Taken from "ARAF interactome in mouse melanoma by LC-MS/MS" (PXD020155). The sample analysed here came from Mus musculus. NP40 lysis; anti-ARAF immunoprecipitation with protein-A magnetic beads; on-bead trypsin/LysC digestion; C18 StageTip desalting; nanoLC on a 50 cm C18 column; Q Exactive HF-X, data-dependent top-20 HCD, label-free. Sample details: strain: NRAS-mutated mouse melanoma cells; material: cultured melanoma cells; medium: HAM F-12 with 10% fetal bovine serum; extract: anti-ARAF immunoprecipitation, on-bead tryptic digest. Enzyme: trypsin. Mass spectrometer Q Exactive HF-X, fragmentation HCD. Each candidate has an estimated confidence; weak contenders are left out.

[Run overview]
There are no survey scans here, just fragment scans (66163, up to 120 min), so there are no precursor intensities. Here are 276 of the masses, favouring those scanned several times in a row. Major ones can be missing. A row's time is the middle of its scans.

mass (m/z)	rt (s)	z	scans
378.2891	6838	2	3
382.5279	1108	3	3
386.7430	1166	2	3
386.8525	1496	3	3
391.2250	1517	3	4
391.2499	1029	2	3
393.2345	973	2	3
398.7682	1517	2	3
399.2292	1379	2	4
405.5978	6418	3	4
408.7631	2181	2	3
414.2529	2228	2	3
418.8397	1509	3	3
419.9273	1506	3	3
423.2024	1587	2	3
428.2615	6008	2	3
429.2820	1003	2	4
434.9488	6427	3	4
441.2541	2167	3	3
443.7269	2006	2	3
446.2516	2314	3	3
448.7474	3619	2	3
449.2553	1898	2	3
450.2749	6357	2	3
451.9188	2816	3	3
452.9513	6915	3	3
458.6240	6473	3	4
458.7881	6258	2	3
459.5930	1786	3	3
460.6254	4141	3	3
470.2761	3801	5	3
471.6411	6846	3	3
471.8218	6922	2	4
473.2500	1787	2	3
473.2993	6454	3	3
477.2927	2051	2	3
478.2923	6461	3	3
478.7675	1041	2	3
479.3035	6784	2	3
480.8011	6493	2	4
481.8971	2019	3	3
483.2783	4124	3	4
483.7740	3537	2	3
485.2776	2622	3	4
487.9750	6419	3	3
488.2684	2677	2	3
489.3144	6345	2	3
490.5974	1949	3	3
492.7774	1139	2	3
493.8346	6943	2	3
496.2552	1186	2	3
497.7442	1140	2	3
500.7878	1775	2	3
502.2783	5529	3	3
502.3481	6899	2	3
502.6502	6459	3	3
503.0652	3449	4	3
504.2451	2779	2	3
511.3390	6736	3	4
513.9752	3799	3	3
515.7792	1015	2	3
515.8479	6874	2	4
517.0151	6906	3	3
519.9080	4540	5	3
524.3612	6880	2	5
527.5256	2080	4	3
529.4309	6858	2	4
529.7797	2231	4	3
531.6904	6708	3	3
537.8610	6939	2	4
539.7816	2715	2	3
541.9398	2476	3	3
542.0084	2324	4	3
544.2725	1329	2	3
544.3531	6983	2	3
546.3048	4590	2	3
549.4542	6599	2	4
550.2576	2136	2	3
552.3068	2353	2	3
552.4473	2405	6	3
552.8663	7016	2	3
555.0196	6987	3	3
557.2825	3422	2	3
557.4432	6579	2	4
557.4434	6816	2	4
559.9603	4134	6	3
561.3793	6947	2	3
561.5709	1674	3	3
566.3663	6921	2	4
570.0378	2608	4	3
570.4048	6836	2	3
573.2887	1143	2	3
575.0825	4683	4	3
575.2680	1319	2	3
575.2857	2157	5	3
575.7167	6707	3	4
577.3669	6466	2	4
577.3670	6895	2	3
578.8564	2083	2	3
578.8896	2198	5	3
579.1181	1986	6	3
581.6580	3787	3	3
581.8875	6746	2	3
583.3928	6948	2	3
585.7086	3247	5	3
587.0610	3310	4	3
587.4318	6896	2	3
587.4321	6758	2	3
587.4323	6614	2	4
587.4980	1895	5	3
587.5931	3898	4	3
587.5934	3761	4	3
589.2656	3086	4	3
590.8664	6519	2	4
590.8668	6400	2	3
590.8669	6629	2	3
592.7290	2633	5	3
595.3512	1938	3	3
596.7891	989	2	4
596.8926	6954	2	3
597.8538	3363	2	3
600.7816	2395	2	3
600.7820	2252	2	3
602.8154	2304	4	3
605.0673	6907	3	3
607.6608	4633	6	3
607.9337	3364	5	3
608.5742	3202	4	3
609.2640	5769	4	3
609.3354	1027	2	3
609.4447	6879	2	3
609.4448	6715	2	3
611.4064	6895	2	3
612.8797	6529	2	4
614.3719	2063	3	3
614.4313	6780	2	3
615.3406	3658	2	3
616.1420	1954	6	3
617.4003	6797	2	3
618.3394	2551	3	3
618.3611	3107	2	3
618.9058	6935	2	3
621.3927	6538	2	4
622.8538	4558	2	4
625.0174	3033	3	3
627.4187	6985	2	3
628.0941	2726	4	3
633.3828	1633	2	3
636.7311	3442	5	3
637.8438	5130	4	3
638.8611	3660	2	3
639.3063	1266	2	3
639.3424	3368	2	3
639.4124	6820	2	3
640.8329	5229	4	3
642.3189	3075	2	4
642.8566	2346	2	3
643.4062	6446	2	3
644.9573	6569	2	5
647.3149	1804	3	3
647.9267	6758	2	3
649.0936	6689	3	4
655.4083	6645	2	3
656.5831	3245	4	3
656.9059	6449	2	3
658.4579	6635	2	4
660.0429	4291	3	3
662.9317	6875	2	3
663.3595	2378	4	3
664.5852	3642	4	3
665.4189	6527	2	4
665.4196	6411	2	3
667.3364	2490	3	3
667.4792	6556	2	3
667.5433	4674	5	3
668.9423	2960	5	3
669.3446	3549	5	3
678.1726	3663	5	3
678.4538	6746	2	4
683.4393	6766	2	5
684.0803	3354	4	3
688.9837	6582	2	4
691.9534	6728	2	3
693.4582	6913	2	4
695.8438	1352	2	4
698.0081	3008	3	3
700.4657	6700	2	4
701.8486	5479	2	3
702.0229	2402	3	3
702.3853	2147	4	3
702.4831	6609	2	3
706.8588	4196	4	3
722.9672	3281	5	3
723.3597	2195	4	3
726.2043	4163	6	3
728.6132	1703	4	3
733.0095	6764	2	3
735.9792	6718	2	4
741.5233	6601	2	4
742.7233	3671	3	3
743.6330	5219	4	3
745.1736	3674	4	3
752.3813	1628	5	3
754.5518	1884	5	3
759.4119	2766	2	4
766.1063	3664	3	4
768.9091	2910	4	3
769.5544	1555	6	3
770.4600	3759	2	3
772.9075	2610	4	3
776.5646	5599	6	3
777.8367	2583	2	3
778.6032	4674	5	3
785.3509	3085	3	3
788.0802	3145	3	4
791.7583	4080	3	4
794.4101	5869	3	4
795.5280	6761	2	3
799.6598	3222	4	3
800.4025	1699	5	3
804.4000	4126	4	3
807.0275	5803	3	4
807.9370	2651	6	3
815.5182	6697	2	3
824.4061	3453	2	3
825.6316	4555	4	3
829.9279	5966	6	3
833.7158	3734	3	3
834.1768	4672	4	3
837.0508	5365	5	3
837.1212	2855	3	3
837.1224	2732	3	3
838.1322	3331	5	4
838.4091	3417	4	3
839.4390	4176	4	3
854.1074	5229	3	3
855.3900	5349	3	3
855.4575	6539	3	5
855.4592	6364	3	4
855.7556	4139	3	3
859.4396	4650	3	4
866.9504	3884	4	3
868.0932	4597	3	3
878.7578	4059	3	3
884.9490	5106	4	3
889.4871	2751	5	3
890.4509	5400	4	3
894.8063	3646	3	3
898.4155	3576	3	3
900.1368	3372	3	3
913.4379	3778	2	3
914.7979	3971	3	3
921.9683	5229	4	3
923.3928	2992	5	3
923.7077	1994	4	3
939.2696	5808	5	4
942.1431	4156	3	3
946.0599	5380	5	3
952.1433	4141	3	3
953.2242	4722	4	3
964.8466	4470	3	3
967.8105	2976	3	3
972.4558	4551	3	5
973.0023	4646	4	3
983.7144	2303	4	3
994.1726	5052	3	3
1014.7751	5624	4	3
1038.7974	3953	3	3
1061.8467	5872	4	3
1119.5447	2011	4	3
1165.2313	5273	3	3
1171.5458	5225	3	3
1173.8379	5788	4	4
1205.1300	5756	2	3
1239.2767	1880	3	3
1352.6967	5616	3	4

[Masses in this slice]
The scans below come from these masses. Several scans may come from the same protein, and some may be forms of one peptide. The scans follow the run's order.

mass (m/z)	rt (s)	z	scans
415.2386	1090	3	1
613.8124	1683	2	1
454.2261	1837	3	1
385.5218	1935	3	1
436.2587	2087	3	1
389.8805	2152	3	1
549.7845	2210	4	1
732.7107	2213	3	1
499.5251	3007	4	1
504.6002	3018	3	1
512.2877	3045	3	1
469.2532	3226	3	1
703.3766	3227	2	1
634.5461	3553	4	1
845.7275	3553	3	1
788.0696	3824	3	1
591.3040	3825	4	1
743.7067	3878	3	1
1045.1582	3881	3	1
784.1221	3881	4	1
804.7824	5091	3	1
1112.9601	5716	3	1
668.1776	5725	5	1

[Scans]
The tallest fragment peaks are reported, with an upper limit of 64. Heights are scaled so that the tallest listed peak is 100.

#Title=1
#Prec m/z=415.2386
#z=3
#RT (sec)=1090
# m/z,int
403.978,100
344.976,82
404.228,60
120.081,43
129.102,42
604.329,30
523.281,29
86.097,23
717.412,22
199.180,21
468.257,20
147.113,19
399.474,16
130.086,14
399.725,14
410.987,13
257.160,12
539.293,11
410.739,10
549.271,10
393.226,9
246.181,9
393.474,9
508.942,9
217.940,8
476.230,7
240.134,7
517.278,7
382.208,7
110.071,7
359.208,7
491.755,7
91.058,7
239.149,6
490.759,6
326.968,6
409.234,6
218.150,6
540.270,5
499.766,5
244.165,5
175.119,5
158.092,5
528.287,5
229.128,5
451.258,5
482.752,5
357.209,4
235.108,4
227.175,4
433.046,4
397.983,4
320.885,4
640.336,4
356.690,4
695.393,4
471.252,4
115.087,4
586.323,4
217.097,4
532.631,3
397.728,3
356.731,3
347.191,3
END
Interpreted peaks:
129.102,y1-H2O
468.257,b4
147.113,y1
130.086,y1-NH3
539.293,b5
246.181,y2
239.149,b2-NH3
490.759,b9-H2O^2
409.234,p-H2O^3
499.766,b9^2
357.209,y3-H2O
640.336,b6
Assignment: VRPDATTKEVK
Probability: 99%

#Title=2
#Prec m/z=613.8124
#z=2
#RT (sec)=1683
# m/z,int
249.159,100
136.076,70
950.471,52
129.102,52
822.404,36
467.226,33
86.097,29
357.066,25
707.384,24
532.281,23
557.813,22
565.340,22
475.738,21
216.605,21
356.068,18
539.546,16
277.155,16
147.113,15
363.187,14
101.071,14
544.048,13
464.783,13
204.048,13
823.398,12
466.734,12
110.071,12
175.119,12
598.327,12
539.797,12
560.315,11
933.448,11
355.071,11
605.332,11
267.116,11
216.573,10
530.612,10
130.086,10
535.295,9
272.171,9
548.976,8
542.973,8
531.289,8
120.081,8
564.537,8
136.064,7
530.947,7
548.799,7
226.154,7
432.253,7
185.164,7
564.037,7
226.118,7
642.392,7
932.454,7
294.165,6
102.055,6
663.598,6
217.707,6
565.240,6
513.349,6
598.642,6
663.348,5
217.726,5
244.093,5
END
Interpreted peaks:
249.159,a2
136.076,imm(Y)
950.471,y7
129.102,y1-H2O
822.404,y6
86.097,imm(L/I)
707.384,y5
532.281,y8^2
475.738,y7^2
277.155,b2
147.113,y1
101.071,imm(Q)
466.734,y7-H2O^2
560.315,y4
130.086,y1-NH3
120.081,imm(F)
432.253,y3
932.454,y7-H2O
102.055,imm(E)
244.093,internal QD
Assignment: YIQDFQREK
Probability: 99%

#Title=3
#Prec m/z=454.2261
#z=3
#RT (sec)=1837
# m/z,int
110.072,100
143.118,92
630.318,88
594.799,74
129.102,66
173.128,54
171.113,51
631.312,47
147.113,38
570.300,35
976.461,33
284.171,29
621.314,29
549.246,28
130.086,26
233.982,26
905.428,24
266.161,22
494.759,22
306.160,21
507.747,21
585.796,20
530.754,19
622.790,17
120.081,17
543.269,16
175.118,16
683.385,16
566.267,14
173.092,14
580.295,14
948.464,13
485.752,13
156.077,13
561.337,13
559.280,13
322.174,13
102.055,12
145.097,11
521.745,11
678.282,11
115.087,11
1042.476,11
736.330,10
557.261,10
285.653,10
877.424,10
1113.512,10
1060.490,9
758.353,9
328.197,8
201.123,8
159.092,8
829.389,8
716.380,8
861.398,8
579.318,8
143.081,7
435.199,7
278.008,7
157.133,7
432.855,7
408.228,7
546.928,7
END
Interpreted peaks:
631.312,y10^2
570.300,b5
549.246,y4
306.160,y2
622.790,y10-NH3^2
175.118,y1
683.385,b6
102.055,imm(E)
678.282,y5
285.653,b5^2
435.199,y3
Assignment: VQRADLENEMR
Probability: 90%

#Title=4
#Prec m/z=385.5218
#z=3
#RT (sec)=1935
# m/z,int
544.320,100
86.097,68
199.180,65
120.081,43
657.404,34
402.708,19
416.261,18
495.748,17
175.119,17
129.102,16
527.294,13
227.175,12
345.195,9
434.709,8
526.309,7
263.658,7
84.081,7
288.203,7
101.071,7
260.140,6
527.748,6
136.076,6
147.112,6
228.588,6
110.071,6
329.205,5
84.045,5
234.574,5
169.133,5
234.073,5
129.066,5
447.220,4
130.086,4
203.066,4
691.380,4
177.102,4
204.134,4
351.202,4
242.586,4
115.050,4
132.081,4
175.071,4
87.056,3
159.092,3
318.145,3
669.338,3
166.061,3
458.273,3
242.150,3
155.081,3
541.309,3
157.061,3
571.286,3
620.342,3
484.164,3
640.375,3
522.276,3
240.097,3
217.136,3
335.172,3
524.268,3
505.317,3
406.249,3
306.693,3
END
Interpreted peaks:
120.081,imm(F)
129.102,y1-H2O
84.081,imm(K-NH3)
147.112,y1
447.220,y8^2
130.086,y1-NH3
691.380,y6
115.050,b2
87.056,a2
620.342,y5
505.317,y4
406.249,y3
Assignment: GGFSDADVKMK
Probability: 90%

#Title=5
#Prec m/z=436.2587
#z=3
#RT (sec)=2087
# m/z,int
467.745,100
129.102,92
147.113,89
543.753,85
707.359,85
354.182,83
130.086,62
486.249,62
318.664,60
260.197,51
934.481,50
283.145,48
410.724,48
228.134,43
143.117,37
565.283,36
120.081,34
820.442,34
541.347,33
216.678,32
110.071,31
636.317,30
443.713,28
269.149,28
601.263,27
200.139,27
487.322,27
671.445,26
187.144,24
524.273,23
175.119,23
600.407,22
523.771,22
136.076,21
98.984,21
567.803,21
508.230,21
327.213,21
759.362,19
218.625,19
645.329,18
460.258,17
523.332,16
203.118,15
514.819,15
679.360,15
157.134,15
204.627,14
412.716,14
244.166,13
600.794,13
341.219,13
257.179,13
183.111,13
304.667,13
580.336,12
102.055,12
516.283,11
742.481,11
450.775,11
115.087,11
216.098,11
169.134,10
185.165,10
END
Interpreted peaks:
467.745,b9^2
129.102,y1-H2O
147.113,y1
707.359,b7
354.182,b7^2
130.086,y1-NH3
318.664,b6^2
260.197,y2
934.481,b9
283.145,b5^2
410.724,b8^2
228.134,internal IN
565.283,b5
820.442,b8
110.071,imm(H)
636.317,b6
200.139,internal IN-CO
487.322,y4
671.445,y6
187.144,y3^2
600.407,y5
218.625,b4^2
679.360,a7
244.166,y4^2
341.219,internal INI
102.055,imm(E)
742.481,y7
Assignment: HRAAEAAINILK
Probability: 99%

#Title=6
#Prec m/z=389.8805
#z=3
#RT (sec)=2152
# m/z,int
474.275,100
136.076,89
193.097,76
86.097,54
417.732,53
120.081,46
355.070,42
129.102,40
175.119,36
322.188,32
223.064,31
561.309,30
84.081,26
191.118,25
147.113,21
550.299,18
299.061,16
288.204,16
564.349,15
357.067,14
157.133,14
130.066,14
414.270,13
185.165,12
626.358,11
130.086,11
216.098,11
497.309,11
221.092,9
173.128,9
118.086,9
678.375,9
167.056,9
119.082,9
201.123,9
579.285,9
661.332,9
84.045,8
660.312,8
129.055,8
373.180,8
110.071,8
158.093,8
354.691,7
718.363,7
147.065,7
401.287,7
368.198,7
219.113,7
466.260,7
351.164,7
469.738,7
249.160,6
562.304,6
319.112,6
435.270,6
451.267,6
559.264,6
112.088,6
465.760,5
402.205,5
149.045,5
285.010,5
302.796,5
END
Interpreted peaks:
474.275,y7^2
136.076,imm(Y)
193.097,a2
86.097,imm(L/I)
417.732,y6^2
120.081,imm(F)
175.119,y1
322.188,y2
221.092,b2
579.285,y4
84.045,imm(E-H2O)
158.093,y1-NH3
718.363,y5-NH3
368.198,y5^2
112.088,imm(R-NH3)
465.760,y7-NH3^2
Assignment: GYLVRQEFR
Probability: 99%

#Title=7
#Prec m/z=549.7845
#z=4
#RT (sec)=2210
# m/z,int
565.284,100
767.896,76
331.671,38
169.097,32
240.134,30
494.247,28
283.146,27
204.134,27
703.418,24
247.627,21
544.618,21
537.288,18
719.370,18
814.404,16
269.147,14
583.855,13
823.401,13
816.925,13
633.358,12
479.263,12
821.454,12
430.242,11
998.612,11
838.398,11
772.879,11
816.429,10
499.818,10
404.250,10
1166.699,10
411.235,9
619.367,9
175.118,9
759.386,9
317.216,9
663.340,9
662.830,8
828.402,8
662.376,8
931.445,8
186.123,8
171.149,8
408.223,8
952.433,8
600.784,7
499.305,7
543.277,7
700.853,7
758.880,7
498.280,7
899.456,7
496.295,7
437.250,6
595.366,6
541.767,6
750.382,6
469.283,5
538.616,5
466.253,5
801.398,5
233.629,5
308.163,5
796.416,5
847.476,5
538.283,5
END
Interpreted peaks:
565.284,b5
767.896,y14^2
331.671,b6^2
169.097,internal AP
494.247,b4
283.146,b5^2
204.134,y2
247.627,b4^2
544.618,y15^3
537.288,a5
719.370,y13^2
814.404,b15-H2O^2
823.401,b15^2
816.925,y15^2+i
772.879,b14^2
816.429,y15^2
404.250,y4
759.386,b7
317.216,y3
662.830,y12^2
931.445,b17-H2O^2
186.123,y2-H2O
700.853,b12^2
758.880,y14-H2O^2
466.253,a4
796.416,y8
Assignment: HRAEAPPLQREDSGTFSLGK
Probability: 99%

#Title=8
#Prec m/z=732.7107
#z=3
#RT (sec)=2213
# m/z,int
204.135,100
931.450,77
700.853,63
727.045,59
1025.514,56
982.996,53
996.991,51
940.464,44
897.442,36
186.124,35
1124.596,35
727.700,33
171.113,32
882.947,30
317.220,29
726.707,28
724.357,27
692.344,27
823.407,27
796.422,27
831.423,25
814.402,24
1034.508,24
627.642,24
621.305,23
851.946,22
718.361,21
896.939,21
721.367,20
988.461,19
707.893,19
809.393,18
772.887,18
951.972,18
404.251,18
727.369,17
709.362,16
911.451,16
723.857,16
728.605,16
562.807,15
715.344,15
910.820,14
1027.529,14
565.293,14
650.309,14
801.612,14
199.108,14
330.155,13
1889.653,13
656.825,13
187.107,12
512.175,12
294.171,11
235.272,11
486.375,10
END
The same neutral mass as scan 7, at another charge and at about the same time. Recurring here: that scan's b5, b12^2, b14^2, b15^2, y2, y3, y4 and y8.
Interpreted peaks:
204.135,y2
931.450,b17-H2O^2
700.853,b12^2
727.045,p-NH3^3
1025.514,b19^2
996.991,b18^2
940.464,b17^2
897.442,b16^2+i
186.124,y2-H2O
171.113,internal LG
317.220,y3
726.707,p-H2O^3
692.344,b12-NH3^2
823.407,b15^2
796.422,y8
814.402,b15-H2O^2
851.946,y16^2
896.939,b16^2
772.887,b14^2
951.972,y18^2
404.251,y4
911.451,y9
565.293,b5
187.107,y2-NH3
294.171,b2
Assignment: HRAEAPPLQREDSGTFSLGK
Probability: 99%

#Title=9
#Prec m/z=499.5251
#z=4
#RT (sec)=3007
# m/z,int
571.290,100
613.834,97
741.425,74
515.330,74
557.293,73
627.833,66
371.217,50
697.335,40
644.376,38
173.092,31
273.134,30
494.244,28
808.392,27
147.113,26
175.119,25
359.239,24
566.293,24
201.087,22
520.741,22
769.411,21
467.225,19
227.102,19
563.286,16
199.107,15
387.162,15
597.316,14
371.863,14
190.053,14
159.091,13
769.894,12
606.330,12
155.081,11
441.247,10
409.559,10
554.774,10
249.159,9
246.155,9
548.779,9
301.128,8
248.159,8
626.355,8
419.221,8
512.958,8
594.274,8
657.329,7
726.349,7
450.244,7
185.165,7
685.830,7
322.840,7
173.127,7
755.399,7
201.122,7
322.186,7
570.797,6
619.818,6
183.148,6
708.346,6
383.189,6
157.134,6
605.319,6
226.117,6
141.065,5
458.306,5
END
Interpreted peaks:
571.290,b9^2
741.425,y7
515.330,y5
627.833,b10^2
371.217,y7^2
644.376,y6
175.119,y1
359.239,y3
387.162,b3
246.155,y2
626.355,y6-H2O
383.189,internal PEGV
458.306,y4
Assignment: RDDKERPPFIPEGVIAR
Probability: 99%

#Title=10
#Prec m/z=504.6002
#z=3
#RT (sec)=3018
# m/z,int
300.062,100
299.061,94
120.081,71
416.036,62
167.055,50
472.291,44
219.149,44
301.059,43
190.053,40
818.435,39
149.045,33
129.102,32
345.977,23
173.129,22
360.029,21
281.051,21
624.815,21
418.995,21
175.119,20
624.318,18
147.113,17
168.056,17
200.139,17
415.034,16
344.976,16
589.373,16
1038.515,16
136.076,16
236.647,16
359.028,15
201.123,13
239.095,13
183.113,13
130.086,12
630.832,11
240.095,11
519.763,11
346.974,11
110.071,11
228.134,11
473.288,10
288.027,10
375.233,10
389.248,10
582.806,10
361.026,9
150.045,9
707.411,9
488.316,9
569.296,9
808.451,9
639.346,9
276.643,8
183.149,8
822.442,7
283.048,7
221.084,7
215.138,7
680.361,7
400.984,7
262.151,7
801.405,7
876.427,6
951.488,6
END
Interpreted peaks:
120.081,imm(F)
219.149,a2
129.102,y1-H2O
624.815,y11-NH3^2
624.318,y11-H2O^2
147.113,y1
1038.515,y9
130.086,y1-NH3
519.763,y9^2
707.411,y6
569.296,y10^2
822.442,y7
951.488,y8
Assignment: FVQVSEDSGRLFK
Probability: 99%

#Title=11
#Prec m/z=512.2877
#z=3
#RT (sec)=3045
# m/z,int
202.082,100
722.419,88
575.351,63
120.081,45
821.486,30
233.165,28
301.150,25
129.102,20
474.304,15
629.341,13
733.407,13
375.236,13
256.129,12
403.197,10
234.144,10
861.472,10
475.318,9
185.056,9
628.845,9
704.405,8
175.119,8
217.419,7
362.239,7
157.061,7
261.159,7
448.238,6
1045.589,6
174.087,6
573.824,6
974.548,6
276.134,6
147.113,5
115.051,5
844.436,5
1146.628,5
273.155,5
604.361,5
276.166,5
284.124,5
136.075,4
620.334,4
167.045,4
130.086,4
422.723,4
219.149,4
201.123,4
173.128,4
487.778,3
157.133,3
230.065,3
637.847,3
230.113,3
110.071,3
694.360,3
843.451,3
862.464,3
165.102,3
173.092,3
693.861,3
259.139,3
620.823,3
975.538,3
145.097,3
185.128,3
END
Interpreted peaks:
120.081,imm(F)
233.165,a2
129.102,y1-H2O
629.341,y11-NH3^2
733.407,y6
234.144,y2
861.472,y7
475.318,y4
628.845,y11-H2O^2
362.239,y3
261.159,b2
1045.589,y9
573.824,y10^2
974.548,y8
147.113,y1
844.436,y7-NH3
1146.628,y10
604.361,y5
130.086,y1-NH3
422.723,y7-NH3^2
487.778,y8^2
637.847,y11^2
843.451,y7-H2O
Assignment: LFQTALQEEIKSK
Probability: 99%
Probably mixed in: SNVFTVVTR, 2+, precursor 511.79. Ions: y1 175.119, b2 202.082, y2 276.166, b3 301.150, y3 375.236, y4 474.304, y5 575.351, y6 722.419, y7 821.486

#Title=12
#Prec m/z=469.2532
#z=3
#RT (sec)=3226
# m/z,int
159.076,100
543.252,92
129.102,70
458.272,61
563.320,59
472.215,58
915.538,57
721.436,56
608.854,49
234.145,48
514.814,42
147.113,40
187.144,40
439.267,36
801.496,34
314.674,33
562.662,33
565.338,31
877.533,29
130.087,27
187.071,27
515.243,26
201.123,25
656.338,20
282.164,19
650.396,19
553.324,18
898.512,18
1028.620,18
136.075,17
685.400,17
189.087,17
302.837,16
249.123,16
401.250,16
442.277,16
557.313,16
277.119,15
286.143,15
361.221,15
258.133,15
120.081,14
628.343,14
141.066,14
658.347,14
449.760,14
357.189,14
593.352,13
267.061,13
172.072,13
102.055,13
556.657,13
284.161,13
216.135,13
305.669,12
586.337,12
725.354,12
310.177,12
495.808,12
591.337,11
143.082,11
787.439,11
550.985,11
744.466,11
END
Interpreted peaks:
129.102,y1-H2O
721.436,y6
234.145,y2
147.113,y1
439.267,y8^2
877.533,y8
130.087,y1-NH3
650.396,y5
553.324,y10^2
286.143,internal DLG
361.221,y6^2
120.081,imm(F)
172.072,b2
102.055,imm(E)
216.135,y2-H2O
495.808,y9^2
Assignment: NGEDLGVAFRISK
Probability: 99%
Probably mixed in: DAERAISTLNGLRLQSK, 4+, precursor 468.76. Ions: b2 187.071, b4 472.215, b5 543.252, b6 656.338, y7 801.496, y8 915.538, y9 1028.620

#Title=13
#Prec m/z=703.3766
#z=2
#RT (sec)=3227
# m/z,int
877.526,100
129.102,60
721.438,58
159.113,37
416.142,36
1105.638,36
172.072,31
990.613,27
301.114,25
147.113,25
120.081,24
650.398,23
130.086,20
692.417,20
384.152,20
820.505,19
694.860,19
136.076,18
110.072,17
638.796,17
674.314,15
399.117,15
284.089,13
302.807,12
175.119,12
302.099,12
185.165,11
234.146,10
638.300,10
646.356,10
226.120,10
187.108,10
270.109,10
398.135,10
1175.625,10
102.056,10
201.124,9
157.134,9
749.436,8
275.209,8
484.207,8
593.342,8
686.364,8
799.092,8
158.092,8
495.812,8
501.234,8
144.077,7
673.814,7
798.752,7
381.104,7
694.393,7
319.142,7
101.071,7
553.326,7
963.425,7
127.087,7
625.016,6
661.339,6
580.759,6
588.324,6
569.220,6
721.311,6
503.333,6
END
The same neutral mass as scan 12, at another charge and at about the same time. The peaks in common include scan 12's b2, y1, y2, y5, y6, y8, y9^2 and y10^2.
Interpreted peaks:
877.526,y8
129.102,y1-H2O
721.438,y6
416.142,b4
1105.638,y10
172.072,b2
990.613,y9
301.114,b3
147.113,y1
120.081,imm(F)
650.398,y5
130.086,y1-NH3
820.505,y7
694.860,p-NH3^2
399.117,b4-NH3
284.089,b3-NH3
302.099,internal GED
234.146,y2
646.356,y12^2
398.135,b4-H2O
102.056,imm(E)
201.124,internal IS
495.812,y9^2
144.077,a2
553.326,y10^2
569.220,b6-NH3
503.333,y4
Assignment: NGEDLGVAFRISK
Probability: 99%

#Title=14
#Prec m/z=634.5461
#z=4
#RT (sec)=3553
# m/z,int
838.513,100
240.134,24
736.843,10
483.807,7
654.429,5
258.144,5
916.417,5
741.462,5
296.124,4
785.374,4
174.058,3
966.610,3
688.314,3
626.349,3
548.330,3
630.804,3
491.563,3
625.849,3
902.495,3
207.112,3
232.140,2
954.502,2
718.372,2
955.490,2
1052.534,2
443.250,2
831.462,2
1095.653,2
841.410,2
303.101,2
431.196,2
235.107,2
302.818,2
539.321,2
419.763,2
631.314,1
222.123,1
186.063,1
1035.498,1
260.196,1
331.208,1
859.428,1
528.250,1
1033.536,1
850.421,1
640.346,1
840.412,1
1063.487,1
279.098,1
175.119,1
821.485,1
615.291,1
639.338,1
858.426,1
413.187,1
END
Interpreted peaks:
736.843,y13^2
916.417,b7
785.374,b6
688.314,y12^2
630.804,y11^2
491.563,y13^3
443.250,y8^2
1063.487,b8
175.119,y1
Assignment: QERLEEMFPDEMDTPRDVAAR
Probability: 90%

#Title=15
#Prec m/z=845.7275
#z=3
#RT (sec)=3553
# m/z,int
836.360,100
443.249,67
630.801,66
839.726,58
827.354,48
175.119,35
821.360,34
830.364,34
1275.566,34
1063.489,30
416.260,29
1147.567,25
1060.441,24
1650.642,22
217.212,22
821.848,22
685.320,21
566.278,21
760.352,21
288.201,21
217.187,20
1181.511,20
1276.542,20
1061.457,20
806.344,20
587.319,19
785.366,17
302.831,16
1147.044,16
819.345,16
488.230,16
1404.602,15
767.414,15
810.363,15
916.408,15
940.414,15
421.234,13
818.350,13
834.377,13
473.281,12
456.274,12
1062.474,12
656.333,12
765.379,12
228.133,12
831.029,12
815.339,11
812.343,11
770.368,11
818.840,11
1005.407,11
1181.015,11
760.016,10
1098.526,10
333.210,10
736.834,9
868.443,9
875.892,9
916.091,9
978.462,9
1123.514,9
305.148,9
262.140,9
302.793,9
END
Same neutral mass as scan 14, in a different charge state and at about the same time. The peaks in common include that scan's b6, b7, b8, y1, y8^2, y11^2 and y13^2.
Interpreted peaks:
443.249,y8^2
630.801,y11^2
839.726,p-H2O^3
175.119,y1
1275.566,b10
1063.489,b8
416.260,y4
1060.441,b17^2
1650.642,b13
566.278,y10^2
760.352,y19^3+i
1181.511,b20^2+i
1061.457,y18^2
785.366,b6
1404.602,b11
767.414,y7-NH3
810.363,y14^2
916.408,b7
940.414,y16^2
656.333,b5
1181.015,b20^2
760.016,y19^3
736.834,y13^2
868.443,y8-NH3
875.892,y15^2
Assignment: QERLEEMFPDEMDTPRDVAAR
Probability: 90%

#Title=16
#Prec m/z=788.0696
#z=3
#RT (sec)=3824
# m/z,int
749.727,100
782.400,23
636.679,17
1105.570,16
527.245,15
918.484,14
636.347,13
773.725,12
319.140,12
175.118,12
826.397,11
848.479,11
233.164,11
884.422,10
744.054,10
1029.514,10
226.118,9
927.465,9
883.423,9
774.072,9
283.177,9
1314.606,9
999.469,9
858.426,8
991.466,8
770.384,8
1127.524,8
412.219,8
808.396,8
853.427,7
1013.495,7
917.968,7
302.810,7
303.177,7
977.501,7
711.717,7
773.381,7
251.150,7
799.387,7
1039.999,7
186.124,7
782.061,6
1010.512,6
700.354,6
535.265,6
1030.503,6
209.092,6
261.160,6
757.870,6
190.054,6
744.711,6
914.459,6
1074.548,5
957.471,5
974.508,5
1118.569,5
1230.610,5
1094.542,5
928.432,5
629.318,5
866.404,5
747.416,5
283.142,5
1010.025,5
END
Interpreted peaks:
749.727,y19^3
782.400,p-NH3^3
1105.570,y10
175.118,y1
1127.524,b9-NH3
808.396,b14^2
977.501,y8
799.387,b14-H2O^2
782.061,p-H2O^3
535.265,y4
757.870,b13^2
1094.542,b19^2
629.318,b10^2
747.416,y6
1010.025,y17-NH3^2
Assignment: DNPERRYNVLGAETVLTQMR
Probability: 90%

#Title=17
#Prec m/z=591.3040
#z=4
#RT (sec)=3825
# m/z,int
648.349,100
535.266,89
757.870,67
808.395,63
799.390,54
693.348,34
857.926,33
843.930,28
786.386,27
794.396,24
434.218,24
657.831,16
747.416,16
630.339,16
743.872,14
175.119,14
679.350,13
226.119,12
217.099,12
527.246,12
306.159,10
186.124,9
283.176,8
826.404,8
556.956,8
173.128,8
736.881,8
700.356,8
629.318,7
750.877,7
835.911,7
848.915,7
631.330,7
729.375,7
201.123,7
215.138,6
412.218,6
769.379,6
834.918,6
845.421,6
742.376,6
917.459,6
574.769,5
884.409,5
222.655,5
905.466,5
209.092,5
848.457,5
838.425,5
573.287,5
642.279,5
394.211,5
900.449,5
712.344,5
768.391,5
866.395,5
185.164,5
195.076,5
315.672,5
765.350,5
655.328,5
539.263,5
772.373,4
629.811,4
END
The same neutral mass as scan 16, at another charge and at about the same time. Recurring here: that scan's b10^2, b13^2, b14^2, y1, y4 and y6.
Interpreted peaks:
648.349,y5
535.266,y4
757.870,b13^2
808.395,b14^2
799.390,b14-H2O^2
693.348,b12^2
857.926,b15^2
434.218,y3
657.831,b11^2
747.416,y6
630.339,y5-H2O
175.119,y1
306.159,y2
173.128,internal TV-CO
629.318,b10^2
848.915,b15-H2O^2
201.123,internal TV
215.138,internal LT
905.466,b16-H2O^2
848.457,y7
315.672,y5-H2O^2
539.263,b14^3
Assignment: DNPERRYNVLGAETVLTQMR
Probability: 99%

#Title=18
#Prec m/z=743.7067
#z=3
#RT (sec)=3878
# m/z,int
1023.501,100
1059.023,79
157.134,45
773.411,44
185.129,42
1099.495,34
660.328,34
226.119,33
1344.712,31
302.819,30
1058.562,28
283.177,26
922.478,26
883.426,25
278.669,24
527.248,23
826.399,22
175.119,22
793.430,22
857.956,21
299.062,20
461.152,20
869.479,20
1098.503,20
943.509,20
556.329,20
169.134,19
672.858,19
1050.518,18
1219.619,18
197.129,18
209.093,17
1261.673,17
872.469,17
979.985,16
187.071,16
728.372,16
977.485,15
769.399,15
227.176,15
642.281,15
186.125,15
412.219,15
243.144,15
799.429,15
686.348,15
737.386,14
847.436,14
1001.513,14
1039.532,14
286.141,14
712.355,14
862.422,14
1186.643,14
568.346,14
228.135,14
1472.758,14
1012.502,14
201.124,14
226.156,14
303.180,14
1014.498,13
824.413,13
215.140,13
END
Interpreted peaks: none made
Assignment: none found

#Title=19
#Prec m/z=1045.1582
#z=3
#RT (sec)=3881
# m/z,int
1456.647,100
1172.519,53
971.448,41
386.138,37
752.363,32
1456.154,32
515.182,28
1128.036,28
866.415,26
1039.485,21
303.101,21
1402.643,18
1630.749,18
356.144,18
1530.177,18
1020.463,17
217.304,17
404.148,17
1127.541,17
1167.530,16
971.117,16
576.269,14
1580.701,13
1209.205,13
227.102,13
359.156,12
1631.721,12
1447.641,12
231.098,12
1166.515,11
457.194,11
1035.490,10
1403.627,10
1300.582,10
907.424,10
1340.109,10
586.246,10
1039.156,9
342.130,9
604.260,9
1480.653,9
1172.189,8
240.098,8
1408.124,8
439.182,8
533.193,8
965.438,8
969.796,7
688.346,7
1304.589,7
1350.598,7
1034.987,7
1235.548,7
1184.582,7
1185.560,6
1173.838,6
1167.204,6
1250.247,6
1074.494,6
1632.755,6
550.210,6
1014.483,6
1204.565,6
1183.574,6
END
Interpreted peaks:
752.363,y13^2
866.415,y15^2
1039.485,p-NH3^3
1402.643,b13
1630.749,b15
1039.156,p-H2O^3
1184.582,y10-NH3+i
1074.494,b10
1183.574,y10-NH3
Assignment: ANNRAAEEAFVNDIDESSPGTEWERVAR
Probability: 60%

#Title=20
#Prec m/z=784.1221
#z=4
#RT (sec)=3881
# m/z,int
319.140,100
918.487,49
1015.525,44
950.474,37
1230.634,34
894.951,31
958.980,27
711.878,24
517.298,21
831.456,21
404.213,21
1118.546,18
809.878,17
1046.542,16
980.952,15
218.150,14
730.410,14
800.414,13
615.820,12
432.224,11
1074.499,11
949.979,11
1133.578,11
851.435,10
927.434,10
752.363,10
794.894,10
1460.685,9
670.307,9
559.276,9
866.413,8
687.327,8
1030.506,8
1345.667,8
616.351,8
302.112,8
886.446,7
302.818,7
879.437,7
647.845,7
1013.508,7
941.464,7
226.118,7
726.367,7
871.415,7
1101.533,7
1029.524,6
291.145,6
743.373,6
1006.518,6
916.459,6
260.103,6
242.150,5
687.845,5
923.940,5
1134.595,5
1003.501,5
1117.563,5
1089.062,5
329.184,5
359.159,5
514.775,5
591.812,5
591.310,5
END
Interpreted peaks:
809.878,y14^2
1046.542,y8
980.952,y17^2
1074.499,b10
927.434,b9
752.363,y13^2
866.413,y15^2
687.327,y18^3
1030.506,y18^2
1029.524,y8-NH3
291.145,b6-NH3^2
687.845,y12^2
923.940,y16^2
514.775,y8-H2O^2
591.812,y10-H2O^2
Assignment: ANNRAAEEAFVNDIDESSPGTEWERVAR
Probability: 90%
Probably mixed in: NGFIQSLKDDPSQSTNVLGEAK, 3+, precursor 783.40. Ions: y2 218.150, b3 319.140, y4 404.213, b4 432.224, y5 517.298, y7 730.410, y8 831.456, y9 918.487, b10 1118.546, y11 1133.578, y12 1230.634, y13 1345.667, y14 1460.685

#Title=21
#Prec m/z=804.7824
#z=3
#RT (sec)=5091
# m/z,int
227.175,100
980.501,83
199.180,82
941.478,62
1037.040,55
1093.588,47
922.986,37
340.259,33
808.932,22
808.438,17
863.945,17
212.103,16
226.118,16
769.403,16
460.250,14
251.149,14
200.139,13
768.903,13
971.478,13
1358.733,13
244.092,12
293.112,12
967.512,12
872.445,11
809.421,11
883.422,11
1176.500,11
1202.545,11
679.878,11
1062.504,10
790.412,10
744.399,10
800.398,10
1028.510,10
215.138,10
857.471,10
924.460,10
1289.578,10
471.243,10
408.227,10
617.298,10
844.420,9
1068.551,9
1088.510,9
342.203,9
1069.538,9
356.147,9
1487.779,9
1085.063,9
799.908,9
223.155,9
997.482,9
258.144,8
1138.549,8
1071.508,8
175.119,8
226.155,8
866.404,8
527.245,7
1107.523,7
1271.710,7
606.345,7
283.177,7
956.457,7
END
Interpreted peaks:
227.175,b2
980.501,y17^2
199.180,a2
1037.040,y18^2
1093.588,y19^2
922.986,y16^2
340.259,b3
808.438,y14^2
863.945,y15-NH3^2
460.250,y4
971.478,y17-H2O^2
1358.733,y12
679.878,y12^2
744.399,y13^2
1028.510,y18-NH3^2
342.203,internal LLD
1487.779,y13
1085.063,y19-NH3^2
799.908,y14-NH3^2
258.144,y2-NH3
1271.710,y11
Assignment: LLLLDTQQESGMLLRQLANQK
Probability: 90%

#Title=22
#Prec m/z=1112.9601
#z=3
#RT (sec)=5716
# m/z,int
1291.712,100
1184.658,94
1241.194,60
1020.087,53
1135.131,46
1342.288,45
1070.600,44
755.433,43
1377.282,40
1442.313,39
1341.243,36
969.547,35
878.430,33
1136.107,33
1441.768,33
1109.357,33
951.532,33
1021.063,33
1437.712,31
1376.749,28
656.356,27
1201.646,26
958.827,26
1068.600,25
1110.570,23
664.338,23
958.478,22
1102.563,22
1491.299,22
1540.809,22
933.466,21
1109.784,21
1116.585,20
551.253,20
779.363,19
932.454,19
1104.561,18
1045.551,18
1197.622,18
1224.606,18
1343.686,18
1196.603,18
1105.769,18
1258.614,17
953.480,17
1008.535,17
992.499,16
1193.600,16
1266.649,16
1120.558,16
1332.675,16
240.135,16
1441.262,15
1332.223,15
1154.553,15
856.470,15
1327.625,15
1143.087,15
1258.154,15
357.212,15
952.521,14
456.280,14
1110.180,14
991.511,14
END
Interpreted peaks:
1291.712,y24^2
1184.658,y22^2
1241.194,y23^2
1020.087,y19^2
1135.131,y21^2
1070.600,y20^2
755.433,b7
1341.243,y25^2
969.547,b9
1376.749,y26^2
656.356,b6
240.135,b2-H2O
856.470,b8
357.212,b3
952.521,b9-NH3
456.280,b4
Assignment: KEVVEAVTIVETPPMVVVGIVGYVETPRGLR
Probability: 90%

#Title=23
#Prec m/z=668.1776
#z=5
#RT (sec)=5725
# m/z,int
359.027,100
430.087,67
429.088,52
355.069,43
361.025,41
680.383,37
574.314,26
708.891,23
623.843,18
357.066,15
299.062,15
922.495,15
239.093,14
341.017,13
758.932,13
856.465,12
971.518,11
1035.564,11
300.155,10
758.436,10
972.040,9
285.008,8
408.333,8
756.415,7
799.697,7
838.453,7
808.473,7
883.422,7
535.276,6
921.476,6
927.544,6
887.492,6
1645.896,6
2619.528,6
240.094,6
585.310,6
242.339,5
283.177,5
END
Interpreted peaks:
680.383,y12^2
574.314,y10^2
708.891,y13^2
623.843,y11^2
758.932,y14^2+i
856.465,b8
758.436,y14^2
838.453,b8-H2O
927.544,y8
585.310,b5
Assignment: KEVVEAVTIVETPPMVVVGIVGYVETPRGLR
Probability: 60%

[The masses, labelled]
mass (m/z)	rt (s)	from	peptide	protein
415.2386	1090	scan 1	VRPDATTKEVK	Ubtf
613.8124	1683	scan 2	YIQDFQREK	Ubtf
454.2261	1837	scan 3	VQRADLENEMR	Gtpbp4
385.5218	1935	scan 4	GGFSDADVKMK	Thrap3
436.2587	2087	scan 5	HRAAEAAINILK	Prkra
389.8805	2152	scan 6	GYLVRQEFR	Iqgap1
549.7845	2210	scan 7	HRAEAPPLQREDSGTFSLGK	Prkra
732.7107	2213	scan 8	HRAEAPPLQREDSGTFSLGK	Prkra
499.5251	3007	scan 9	RDDKERPPFIPEGVIAR	Gtpbp4
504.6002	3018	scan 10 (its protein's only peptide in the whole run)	FVQVSEDSGRLFK	Srgap2 (rests on one peptide)
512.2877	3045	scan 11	LFQTALQEEIKSK	Iqgap1
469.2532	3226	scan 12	NGEDLGVAFRISK	Hnrnpul2
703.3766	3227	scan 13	NGEDLGVAFRISK	Hnrnpul2
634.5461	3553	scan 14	QERLEEMFPDEMDTPRDVAAR	Tsr1
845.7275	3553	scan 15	QERLEEMFPDEMDTPRDVAAR	Tsr1
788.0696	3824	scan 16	DNPERRYNVLGAETVLTQMR	Hnrnpul2
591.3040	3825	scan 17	DNPERRYNVLGAETVLTQMR	Hnrnpul2
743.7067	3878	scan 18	unassigned	-
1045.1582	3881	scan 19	ANNRAAEEAFVNDIDESSPGTEWERVAR (uncertain)	Clta, if the peptide is right
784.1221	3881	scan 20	ANNRAAEEAFVNDIDESSPGTEWERVAR	Clta
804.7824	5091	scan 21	LLLLDTQQESGMLLRQLANQK	Tsr1
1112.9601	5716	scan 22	KEVVEAVTIVETPPMVVVGIVGYVETPRGLR	Rpl3
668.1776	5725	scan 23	KEVVEAVTIVETPPMVVVGIVGYVETPRGLR (uncertain)	Rpl3, if the peptide is right

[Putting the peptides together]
- Scans 1 and 2: 2 peptides of Nucleolar transcription factor 1 (Ubtf, P25976). These scans cover residues 161-169 and 217-227 of its 765 residues.
- Scans 3 and 9: 2 peptides of GTP-binding protein 4 (Gtpbp4, Q99ME9). These scans cover residues 368-384 and 515-525 of its 634 residues.
- Scans 5, 7 and 8: 2 peptides of Interferon-inducible double-stranded RNA-dependent protein kinase activator A (Prkra, Q9WTX2). These scans cover residues 6-25 and 89-100 of its 313 residues.
- Scans 6 and 11: 2 peptides of Ras GTPase-activating-like protein IQGAP1 (Iqgap1, Q9JKF1). These scans cover residues 758-766 and 1025-1037 of its 1657 residues.
- Scans 12, 13, 16 and 17: 2 peptides of Heterogeneous nuclear ribonucleoprotein U-like protein 2 (Hnrnpul2, Q00PI9). These scans cover residues 377-389 and 473-492 of its 745 residues.
- Scans 14, 15 and 21: 2 peptides of Pre-rRNA-processing protein TSR1 homolog (Tsr1, Q5SWD9). These scans cover residues 220-240 and 476-496 of its 803 residues.